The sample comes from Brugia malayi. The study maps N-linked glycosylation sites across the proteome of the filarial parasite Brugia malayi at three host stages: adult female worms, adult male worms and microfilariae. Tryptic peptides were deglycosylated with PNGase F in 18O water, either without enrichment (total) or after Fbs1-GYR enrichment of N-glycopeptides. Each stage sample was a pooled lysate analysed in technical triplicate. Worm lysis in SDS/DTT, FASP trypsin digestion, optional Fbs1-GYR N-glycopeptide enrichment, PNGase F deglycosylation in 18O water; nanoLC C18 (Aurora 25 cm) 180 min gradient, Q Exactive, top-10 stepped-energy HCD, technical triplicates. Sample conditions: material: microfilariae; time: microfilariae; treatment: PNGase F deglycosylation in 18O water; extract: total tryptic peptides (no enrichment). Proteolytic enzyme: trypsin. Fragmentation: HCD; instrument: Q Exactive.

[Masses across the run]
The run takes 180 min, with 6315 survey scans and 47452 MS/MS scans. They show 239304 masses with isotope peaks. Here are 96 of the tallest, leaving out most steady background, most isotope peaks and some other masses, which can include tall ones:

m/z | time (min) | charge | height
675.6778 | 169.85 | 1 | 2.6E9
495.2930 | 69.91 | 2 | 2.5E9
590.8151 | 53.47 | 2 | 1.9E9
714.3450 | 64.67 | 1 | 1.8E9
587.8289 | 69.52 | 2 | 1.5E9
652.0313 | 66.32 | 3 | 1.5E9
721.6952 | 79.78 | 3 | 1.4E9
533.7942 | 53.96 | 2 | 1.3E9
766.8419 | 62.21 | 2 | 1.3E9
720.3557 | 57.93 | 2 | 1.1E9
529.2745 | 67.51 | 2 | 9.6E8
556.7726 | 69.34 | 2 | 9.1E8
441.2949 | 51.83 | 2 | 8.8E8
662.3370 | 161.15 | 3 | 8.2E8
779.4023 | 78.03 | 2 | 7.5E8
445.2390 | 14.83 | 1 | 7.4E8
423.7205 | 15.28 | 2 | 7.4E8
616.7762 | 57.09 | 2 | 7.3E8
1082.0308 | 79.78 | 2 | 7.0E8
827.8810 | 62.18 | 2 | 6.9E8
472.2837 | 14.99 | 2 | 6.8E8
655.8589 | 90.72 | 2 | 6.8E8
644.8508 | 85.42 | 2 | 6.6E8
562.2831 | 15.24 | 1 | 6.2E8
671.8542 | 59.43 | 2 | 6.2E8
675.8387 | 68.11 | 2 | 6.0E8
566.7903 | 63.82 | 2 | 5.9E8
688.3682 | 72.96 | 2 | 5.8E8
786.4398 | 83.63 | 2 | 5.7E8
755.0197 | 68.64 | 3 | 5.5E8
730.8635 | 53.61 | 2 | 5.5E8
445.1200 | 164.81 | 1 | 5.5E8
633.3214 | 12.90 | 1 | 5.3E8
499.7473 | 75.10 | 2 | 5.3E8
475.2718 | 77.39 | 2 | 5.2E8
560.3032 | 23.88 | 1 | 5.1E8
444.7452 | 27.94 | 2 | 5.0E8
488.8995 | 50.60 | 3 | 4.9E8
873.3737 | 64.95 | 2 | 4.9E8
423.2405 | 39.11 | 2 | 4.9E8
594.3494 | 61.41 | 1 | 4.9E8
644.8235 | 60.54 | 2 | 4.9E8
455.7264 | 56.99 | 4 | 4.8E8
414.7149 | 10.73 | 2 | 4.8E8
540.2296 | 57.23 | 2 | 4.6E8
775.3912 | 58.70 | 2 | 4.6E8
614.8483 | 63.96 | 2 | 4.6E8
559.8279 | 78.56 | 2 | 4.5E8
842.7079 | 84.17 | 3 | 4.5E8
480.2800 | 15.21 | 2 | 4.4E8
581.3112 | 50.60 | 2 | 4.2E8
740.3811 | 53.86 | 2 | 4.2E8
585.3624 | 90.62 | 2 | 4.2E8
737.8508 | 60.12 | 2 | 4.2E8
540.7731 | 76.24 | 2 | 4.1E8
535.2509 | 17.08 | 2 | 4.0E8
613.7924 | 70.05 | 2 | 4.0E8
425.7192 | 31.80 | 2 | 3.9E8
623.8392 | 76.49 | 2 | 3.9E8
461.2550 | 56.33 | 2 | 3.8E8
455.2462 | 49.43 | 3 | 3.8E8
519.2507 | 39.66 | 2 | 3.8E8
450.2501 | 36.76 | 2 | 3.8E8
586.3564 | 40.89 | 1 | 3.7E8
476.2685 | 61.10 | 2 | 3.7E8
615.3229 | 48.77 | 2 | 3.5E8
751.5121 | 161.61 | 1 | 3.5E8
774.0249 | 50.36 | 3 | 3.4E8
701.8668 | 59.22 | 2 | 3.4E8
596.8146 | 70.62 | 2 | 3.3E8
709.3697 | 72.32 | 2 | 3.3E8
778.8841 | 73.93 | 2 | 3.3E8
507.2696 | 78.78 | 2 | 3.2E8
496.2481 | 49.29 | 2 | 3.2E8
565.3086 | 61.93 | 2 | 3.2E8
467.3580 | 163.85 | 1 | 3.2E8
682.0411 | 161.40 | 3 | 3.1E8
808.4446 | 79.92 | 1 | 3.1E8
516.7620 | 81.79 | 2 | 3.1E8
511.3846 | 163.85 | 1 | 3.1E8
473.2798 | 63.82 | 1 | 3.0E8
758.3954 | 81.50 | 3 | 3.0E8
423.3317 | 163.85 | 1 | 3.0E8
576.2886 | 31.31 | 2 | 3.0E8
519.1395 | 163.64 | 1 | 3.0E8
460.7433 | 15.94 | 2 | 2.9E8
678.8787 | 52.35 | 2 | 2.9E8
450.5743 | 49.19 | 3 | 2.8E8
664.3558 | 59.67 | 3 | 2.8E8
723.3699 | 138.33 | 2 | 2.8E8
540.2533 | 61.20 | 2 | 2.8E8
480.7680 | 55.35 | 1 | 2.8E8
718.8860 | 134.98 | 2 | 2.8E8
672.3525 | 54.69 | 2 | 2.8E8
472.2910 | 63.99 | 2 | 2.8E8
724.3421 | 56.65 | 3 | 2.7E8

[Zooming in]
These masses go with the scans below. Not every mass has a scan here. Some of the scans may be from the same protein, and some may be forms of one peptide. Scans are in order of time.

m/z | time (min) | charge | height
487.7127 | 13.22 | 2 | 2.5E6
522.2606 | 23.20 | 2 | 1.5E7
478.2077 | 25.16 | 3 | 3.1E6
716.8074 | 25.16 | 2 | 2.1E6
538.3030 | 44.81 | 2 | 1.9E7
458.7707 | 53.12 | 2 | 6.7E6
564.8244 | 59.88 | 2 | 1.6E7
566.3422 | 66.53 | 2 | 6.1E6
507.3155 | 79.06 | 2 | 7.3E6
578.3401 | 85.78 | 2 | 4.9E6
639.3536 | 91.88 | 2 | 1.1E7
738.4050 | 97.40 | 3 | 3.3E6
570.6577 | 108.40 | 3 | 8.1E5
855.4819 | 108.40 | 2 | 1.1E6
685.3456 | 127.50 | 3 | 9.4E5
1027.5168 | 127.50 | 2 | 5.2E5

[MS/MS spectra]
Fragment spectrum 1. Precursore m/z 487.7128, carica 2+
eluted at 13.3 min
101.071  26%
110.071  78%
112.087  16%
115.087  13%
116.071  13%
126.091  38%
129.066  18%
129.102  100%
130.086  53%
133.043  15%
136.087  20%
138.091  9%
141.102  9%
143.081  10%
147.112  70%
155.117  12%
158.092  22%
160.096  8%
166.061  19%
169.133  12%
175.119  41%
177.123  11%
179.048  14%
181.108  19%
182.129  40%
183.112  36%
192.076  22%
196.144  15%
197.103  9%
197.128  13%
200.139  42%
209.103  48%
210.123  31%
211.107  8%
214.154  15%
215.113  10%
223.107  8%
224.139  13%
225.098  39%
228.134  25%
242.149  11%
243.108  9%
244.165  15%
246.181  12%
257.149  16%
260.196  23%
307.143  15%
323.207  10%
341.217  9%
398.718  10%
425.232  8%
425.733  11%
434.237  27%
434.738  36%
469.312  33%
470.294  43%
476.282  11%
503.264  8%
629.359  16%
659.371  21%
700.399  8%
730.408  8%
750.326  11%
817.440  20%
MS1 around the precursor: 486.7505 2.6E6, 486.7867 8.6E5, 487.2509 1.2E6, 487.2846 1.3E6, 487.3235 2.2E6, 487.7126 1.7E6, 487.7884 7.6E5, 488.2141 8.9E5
Likeliest peptide: SHSC(+57.02)PVC(+57.02)K (toss-up, 50%)
What each peak is:
Imm-H	110.07
y1-H2O	129.10
y1-NH3	130.09
Imm-C(cam)	133.04
y1	147.11
a2	197.10
b2	225.10
y2	307.14
y4	503.26
y6	750.33

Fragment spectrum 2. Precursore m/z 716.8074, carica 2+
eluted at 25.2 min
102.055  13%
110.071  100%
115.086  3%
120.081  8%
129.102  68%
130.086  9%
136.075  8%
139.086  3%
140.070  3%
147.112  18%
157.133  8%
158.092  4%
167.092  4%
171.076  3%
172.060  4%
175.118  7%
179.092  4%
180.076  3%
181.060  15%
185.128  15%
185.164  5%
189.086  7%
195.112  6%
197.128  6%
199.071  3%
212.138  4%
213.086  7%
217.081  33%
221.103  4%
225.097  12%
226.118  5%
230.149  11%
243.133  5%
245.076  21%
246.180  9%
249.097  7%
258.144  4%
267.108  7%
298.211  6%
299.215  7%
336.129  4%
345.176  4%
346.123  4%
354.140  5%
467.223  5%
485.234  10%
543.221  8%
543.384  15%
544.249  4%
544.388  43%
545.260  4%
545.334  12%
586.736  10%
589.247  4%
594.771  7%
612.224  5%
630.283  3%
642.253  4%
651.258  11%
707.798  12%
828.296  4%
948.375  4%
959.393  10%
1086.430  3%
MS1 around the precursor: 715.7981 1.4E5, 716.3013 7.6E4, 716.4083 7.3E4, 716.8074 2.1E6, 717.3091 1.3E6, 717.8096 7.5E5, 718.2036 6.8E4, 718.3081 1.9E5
Likeliest peptide: DETKDETEHSEL (near certain, 99%)
What each peak is:
Imm-E	102.06
Imm-H	110.07
a2	217.08
y2-H2O	243.13
b2	245.08
int(EHS-H2O)	336.13
int(TKD)	345.18
b3	346.12
int(EHS)	354.14
y4-H2O	467.22
y4	485.23
b9++	543.22
y9++	544.25
b10++	586.74
b5	589.25
y10++	594.77
b11-H2O++	642.25
b11++	651.26
precursor-H2O++	707.80
b8	948.38
y8	959.39

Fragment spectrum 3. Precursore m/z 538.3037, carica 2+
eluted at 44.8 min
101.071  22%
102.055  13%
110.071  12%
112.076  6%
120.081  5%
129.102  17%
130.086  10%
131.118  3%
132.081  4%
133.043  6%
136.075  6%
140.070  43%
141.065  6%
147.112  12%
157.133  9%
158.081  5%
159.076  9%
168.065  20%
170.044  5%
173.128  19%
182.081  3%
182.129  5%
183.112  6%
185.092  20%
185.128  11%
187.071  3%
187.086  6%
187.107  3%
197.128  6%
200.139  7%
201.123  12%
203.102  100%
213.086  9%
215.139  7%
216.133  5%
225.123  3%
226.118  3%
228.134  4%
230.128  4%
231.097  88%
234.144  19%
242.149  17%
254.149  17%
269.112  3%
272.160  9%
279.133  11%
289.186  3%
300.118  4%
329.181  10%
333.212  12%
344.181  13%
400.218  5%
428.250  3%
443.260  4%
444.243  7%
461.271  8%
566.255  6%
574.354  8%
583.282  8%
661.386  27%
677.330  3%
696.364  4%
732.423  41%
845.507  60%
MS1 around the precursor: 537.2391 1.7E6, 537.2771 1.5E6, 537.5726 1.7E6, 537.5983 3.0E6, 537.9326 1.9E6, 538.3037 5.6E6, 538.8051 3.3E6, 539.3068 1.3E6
Likeliest peptide: TELASLQVSK (near certain, 99%)
What each peak is:
Imm-Q	101.07
Imm-E	102.06
y1-H2O	129.10
y1-NH3	130.09
int(AS-H2O)	141.07
y1	147.11
int(LA-CO)	157.13
int(AS)	159.08
int(SL-CO)	173.13
int(SL-H2O)	183.11
int(LA)	185.13
int(VS)	187.11
int(QV-CO)	200.14
int(SL)	201.12
a2	203.10
b2-H2O	213.09
y2-H2O	216.13
int(QV)	228.13
b2	231.10
y2	234.14
int(LQ)	242.15
int(LAS-H2O)	254.15
int(LAS)	272.16
int(SLQ)	329.18
y3	333.21
b3	344.18
int(ASLQ)	400.22
int(SLQV)	428.25
y4-H2O	443.26
y4-NH3	444.24
y4	461.27
y5	574.35
y6	661.39
y7	732.42
y8	845.51

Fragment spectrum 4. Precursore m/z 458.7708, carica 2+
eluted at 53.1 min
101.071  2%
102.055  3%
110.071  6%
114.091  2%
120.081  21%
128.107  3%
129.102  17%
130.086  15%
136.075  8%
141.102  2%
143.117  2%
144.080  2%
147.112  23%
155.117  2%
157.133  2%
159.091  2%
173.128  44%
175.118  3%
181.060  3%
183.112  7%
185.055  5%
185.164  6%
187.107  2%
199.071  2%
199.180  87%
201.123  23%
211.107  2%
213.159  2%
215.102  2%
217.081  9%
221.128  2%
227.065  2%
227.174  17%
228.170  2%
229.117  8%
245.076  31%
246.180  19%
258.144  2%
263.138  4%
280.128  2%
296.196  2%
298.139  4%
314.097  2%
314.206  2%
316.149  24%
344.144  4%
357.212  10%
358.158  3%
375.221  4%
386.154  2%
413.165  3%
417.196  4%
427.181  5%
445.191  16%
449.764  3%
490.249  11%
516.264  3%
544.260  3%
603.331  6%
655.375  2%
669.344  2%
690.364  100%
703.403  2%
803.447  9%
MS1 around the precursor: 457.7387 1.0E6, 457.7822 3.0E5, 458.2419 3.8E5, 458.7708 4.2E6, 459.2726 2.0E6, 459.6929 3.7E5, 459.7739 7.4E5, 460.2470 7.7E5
Likeliest peptide: LISIDEVK (near certain, 99%)
What each peak is:
Imm-E	102.06
y1-H2O	129.10
y1-NH3	130.09
y1	147.11
int(IS-CO)	173.13
int(IS-H2O)	183.11
a2	199.18
int(IS)	201.12
int(DE-CO)	217.08
int(DE-H2O)	227.07
b2	227.17
y2-H2O	228.17
int(ID)	229.12
int(DE)	245.08
y2	246.18
b3-H2O	296.20
int(SID-H2O)	298.14
b3	314.21
int(SID)	316.15
int(DEV)	344.14
y3-H2O	357.21
int(IDE)	358.16
y3	375.22
int(SIDE)	445.19
precursor-H2O++	449.76
y4	490.25
y5	603.33
y6	690.36
y7	803.45

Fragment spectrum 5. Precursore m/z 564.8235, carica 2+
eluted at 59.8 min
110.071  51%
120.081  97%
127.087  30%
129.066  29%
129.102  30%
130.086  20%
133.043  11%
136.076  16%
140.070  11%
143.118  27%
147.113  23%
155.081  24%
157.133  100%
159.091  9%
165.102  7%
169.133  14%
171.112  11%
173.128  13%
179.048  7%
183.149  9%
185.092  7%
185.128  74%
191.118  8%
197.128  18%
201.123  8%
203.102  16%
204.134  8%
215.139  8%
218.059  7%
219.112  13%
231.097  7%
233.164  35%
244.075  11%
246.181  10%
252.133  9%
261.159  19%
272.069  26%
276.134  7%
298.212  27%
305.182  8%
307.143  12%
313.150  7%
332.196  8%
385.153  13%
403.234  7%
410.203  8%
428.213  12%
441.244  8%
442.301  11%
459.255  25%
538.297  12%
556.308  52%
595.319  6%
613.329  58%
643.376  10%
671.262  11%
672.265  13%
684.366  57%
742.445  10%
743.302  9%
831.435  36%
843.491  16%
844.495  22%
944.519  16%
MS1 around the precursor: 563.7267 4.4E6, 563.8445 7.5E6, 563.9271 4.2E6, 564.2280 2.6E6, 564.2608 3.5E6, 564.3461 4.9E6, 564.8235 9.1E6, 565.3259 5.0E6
Likeliest peptide: AILFAGPPGTGK (near certain, 99%)
What each peak is:
Imm-F	120.08
int(GP-CO)	127.09
int(AG)	129.07
y1-H2O	129.10
y1-NH3	130.09
y1	147.11
int(GP)	155.08
a2	157.13
b2	185.13
int(FA-CO)	191.12
y2	204.13
int(FA)	219.11
int(LF-CO)	233.16
int(GPP)	252.13
int(LF)	261.16
int(FAG)	276.13
b3	298.21
y3	305.18
int(PGTG)	313.15
int(LFA)	332.20
int(PPGTG)	410.20
y5-H2O	441.24
y5	459.26
y6-H2O	538.30
y6	556.31
y7-H2O	595.32
y7	613.33
y8	684.37
y9	831.44
y10	944.52
Further peaks fit a co-eluting peptide: GLITVNSPVVK/2 at m/z 563.84, with b2 171.11, y2 246.18, y4 442.30, y6 643.38, y7 742.45, y8 843.49

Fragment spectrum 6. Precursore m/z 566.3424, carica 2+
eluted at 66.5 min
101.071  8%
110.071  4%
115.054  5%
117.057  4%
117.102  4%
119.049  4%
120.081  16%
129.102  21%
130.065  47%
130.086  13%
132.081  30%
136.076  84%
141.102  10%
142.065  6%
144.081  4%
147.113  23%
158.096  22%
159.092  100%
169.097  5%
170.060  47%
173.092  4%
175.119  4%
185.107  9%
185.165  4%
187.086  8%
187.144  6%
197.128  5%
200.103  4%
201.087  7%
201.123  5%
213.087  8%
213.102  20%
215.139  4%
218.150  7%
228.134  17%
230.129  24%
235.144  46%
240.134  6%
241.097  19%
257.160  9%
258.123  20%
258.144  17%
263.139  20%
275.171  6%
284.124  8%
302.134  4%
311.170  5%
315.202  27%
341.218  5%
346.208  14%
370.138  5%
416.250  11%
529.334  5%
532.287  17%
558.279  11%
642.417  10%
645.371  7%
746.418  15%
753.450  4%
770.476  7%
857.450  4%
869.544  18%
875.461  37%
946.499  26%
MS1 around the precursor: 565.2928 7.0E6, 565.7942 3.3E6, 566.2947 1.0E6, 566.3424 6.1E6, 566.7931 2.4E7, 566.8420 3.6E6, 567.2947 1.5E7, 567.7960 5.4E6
Likeliest peptide: YVVQLLTPAK (near certain, 99%)
What each peak is:
Imm-Q	101.07
y1-H2O	129.10
y1-NH3	130.09
Imm-Y	136.08
y1	147.11
y2-NH3	201.12
y2	218.15
a2	235.14
b2	263.14
y3	315.20
int(VQL)	341.22
y4	416.25
y5	529.33
y6	642.42
y7-NH3	753.45
y7	770.48
y8	869.54
Further peaks fit a co-eluting peptide: WAETLWAQK/2 at m/z 566.79, with b2 258.12, y2 275.17, y3 346.21, y4 532.29, y5 645.37, y6 746.42, y7 875.46, y8 946.50

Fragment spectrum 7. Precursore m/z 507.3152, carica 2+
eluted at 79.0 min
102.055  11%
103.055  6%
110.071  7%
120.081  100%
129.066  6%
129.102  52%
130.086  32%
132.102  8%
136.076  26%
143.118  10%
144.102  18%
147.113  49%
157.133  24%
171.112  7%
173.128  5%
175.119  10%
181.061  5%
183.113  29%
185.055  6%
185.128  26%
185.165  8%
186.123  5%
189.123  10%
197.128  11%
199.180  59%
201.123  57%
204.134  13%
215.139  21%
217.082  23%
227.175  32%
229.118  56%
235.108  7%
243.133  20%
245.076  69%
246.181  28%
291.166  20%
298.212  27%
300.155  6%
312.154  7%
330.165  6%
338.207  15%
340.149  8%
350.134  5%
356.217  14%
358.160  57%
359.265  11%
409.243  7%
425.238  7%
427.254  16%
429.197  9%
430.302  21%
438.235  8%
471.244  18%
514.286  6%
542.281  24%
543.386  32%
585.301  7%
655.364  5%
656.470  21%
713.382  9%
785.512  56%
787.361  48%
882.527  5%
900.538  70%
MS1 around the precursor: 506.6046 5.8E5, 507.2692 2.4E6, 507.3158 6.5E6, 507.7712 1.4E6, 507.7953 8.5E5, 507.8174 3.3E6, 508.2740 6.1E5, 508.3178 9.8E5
Likeliest peptide: IDEILAIVK (near certain, 99%)
What each peak is:
Imm-E	102.06
y1-H2O	129.10
y1-NH3	130.09
y1	147.11
a2	201.12
b2	229.12
y2	246.18
int(ILA)	298.21
a3	330.17
int(EIL-H2O)	338.21
b3-H2O	340.15
int(EIL)	356.22
b3	358.16
y3	359.27
int(EILA)	427.25
y4	430.30
b4	471.24
y5	543.39
b6	655.36
y6	656.47
y7	785.51
y8-H2O	882.53
y8	900.54
Further peaks fit a co-eluting peptide: LLSDFFSGK/2 at m/z 507.27, with y2 204.13, b2 227.18, y3 291.17, y4 438.24, y5 585.30, y7 787.36

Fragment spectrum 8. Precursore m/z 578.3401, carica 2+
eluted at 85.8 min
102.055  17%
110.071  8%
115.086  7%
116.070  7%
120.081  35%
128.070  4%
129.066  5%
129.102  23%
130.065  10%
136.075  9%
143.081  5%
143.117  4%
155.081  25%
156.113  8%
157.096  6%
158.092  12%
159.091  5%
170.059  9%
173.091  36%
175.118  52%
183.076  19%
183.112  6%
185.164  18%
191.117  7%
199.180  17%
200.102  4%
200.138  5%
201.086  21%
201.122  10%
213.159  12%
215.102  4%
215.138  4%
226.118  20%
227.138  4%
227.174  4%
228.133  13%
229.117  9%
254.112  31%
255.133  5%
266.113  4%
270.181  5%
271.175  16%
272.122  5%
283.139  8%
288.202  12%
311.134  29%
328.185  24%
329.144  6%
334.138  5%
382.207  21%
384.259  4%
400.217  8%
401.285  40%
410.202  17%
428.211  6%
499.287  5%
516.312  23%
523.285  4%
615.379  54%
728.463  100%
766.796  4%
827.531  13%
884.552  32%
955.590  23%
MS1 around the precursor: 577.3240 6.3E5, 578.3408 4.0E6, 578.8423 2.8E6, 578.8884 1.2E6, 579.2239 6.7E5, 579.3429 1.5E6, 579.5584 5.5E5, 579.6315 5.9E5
Likeliest peptide: EAAGVIVDLIR (near certain, 99%)
What each peak is:
a1	102.06
int(AA-CO)	115.09
int(AG)	129.07
int(GV-CO)	129.10
int(AA)	143.08
int(GV)	157.10
y1-NH3	158.09
a2	173.09
y1	175.12
b2-H2O	183.08
int(VI-CO)	185.16
int(LI-CO)	199.18
int(AAG)	200.10
b2	201.09
int(DL-CO)	201.12
int(VI)	213.16
int(VD)	215.10
int(LI)	227.17
int(AGV)	228.13
int(DL)	229.12
b3-H2O	254.11
int(GVI)	270.18
y2-NH3	271.18
b3	272.12
y2	288.20
b4-H2O	311.13
int(IVD)	328.19
b4	329.14
y3-NH3	384.26
a5	400.22
y3	401.29
b5-H2O	410.20
b5	428.21
y4-NH3	499.29
y4	516.31
b6-H2O	523.29
y5	615.38
y6	728.46
y7	827.53
y8	884.55
y9	955.59

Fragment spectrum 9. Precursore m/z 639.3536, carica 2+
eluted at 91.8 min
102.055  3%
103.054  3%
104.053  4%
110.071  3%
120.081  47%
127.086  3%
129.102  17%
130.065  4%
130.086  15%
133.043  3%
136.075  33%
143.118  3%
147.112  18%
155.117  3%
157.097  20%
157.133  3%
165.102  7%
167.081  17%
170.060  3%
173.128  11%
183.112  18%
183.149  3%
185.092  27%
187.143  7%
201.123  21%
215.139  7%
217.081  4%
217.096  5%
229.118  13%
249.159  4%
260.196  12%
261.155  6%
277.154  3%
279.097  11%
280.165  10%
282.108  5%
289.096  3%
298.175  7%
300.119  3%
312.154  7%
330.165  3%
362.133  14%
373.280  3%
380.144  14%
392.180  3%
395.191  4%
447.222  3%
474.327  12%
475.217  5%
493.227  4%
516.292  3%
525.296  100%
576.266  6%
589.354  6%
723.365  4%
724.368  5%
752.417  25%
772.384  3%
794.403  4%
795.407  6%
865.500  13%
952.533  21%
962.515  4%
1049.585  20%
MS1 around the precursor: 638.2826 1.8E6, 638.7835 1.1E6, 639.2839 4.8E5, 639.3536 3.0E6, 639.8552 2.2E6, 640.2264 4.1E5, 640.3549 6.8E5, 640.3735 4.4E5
Likeliest peptide: LDPSIYDTLLK (near certain, 99%)
What each peak is:
y1-H2O	129.10
y1-NH3	130.09
Imm-Y	136.08
y1	147.11
int(PS-CO)	157.10
int(PS-H2O)	167.08
int(PS)	185.09
int(TL-CO)	187.14
a2	201.12
int(TL)	215.14
int(DT)	217.08
b2	229.12
int(IY-CO)	249.16
y2	260.20
int(IY)	277.15
int(YD)	279.10
int(DPS-H2O)	282.11
a3	298.18
int(DPS)	300.12
int(DTL-H2O)	312.15
int(DTL)	330.17
int(YDT-H2O)	362.13
y3	373.28
int(YDT)	380.14
int(IYD)	392.18
b4-H2O	395.19
y4	474.33
int(IYDT)	493.23
y9-H2O++	516.29
y9++	525.30
int(PSIYD)	576.27
y5	589.35
y6	752.42
y7	865.50
y8	952.53
y9	1049.59

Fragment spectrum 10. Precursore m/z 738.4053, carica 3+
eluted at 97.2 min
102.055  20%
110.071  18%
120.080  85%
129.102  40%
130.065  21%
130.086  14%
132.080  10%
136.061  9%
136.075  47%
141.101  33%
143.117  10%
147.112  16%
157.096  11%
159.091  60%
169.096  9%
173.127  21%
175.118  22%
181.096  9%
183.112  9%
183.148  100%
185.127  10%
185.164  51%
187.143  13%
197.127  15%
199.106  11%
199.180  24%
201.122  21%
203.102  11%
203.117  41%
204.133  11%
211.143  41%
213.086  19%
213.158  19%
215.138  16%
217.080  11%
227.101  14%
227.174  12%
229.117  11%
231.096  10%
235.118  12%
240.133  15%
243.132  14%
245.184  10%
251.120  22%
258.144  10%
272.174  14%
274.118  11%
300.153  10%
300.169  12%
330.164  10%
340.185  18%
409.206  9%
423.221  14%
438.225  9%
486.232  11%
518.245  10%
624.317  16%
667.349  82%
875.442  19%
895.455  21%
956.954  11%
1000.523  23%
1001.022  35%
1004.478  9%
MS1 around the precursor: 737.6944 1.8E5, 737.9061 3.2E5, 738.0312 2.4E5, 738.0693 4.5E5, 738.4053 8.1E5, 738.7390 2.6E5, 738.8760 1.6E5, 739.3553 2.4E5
Likeliest peptide: LVPIETLTEVIEPEKESTGK via the M+1 peak (very likely, 85%)
What each peak is:
Imm-E	102.06
y1-H2O	129.10
y1-NH3	130.09
y1	147.11
a2	185.16
y2	204.13
b2	213.16
y8++	438.23
y18+++	667.35
y8	875.44
y16++	895.46
y18++	1000.52
y18++ isotope	1001.02
y9	1004.48

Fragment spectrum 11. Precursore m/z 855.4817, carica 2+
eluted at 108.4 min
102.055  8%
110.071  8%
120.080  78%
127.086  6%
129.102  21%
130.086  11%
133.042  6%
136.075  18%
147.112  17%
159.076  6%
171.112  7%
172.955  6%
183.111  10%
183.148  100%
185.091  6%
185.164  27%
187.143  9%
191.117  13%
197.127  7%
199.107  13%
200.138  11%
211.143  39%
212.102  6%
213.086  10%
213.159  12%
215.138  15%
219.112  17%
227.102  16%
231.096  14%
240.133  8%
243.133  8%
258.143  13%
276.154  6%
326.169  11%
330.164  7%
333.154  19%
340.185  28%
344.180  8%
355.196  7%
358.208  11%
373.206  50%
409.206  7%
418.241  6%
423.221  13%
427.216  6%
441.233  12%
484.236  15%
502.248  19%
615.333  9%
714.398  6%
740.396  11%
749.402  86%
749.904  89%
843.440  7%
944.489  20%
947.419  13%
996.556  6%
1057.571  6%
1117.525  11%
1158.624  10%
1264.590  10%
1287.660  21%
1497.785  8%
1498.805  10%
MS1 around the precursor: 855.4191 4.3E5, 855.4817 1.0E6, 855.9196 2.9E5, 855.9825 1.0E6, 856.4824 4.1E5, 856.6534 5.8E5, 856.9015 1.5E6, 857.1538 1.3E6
Likeliest peptide: LVPIETLTEVIEPEK (near certain, 99%)
What each peak is:
Imm-E	102.06
y1-H2O	129.10
y1-NH3	130.09
y1	147.11
a2	185.16
b2	213.16
y2-H2O	258.14
y2	276.15
int(IET-H2O)	326.17
int(TEV)	330.16
int(PIE)	340.19
int(IET)	344.18
y3-H2O	355.20
y3	373.21
int(PIET)	441.23
y4-H2O	484.24
y4	502.25
y5	615.33
y6	714.40
y13-H2O++	740.40
y13++	749.40
y13++ isotope	749.90
y7	843.44
y8	944.49
b9	996.56
y9	1057.57
y10	1158.62
y11	1287.66
y13	1497.79

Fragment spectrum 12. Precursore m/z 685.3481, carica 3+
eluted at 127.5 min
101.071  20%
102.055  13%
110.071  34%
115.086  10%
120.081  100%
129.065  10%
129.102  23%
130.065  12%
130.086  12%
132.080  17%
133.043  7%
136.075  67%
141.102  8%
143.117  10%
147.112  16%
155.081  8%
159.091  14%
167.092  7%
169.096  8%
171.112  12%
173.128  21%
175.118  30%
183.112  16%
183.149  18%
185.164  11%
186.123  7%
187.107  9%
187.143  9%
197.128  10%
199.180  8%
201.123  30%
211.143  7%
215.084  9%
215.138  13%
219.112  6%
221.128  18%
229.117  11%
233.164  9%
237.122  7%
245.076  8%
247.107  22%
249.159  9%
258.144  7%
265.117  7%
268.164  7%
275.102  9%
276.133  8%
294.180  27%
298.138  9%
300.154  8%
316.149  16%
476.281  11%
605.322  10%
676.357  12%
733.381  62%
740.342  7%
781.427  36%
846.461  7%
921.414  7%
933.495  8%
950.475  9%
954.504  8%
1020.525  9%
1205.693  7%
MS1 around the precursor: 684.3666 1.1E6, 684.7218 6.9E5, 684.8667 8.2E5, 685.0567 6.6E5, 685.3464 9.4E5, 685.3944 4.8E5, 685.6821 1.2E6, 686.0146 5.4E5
Likeliest peptide: LDEDALTYLSSLGAETSLR (near certain, 99%)
What each peak is:
Imm-E	102.06
Imm-Y	136.08
y1	175.12
a2	201.12
b2	229.12
int(SLG)	258.14
int(DAL)	300.15
y4	476.28
y5	605.32
y6	676.36
y7	733.38
b7-H2O	740.34
y8	846.46
b8	921.41
y9	933.50
y10	1020.53

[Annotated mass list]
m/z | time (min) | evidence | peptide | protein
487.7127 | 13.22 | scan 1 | SHSC(+57.02)PVC(+57.02)K (only a guess) | Bm14, if the peptide is right
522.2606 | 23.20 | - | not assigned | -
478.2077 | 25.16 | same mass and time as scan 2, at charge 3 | DETKDETEHSEL | bma-enpl-1
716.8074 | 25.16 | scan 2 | DETKDETEHSEL | bma-enpl-1
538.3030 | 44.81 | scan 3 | TELASLQVSK | bma-rpl-35
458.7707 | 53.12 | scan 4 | LISIDEVK | Bma-ruvb-1
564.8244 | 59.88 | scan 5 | AILFAGPPGTGK | Bma-ruvb-1
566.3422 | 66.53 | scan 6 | YVVQLLTPAK | Bma-ruvb-1
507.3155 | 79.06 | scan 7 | IDEILAIVK | Bma-ruvb-1
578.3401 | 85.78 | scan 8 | EAAGVIVDLIR | Bma-ruvb-1
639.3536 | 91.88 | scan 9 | LDPSIYDTLLK | Bma-ruvb-1
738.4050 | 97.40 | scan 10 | LVPIETLTEVIEPEKESTGK via the M+1 peak | Bm14
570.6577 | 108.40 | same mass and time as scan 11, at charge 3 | LVPIETLTEVIEPEK | Bm14
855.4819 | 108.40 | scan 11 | LVPIETLTEVIEPEK | Bm14
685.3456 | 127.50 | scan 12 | LDEDALTYLSSLGAETSLR | Bma-ruvb-1
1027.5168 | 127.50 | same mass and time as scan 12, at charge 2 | LDEDALTYLSSLGAETSLR | Bma-ruvb-1

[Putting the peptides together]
- Scans 4, 5, 6, 7, 8, 9 and 12: 7 peptides of RuvB-like helicase (Bma-ruvb-1, A0A1P6BMC2). These scans cover residues 21-28, 69-79, 87-98, 194-204, 390-398 and 408-436 of its 512 residues.
- Scans 10 and 11: 2 peptides of C2H2-type domain-containing protein (Bm14, A0A4E9FRF6). These scans cover residues 389-408 of its 2821 residues. Scan 1 may belong here too.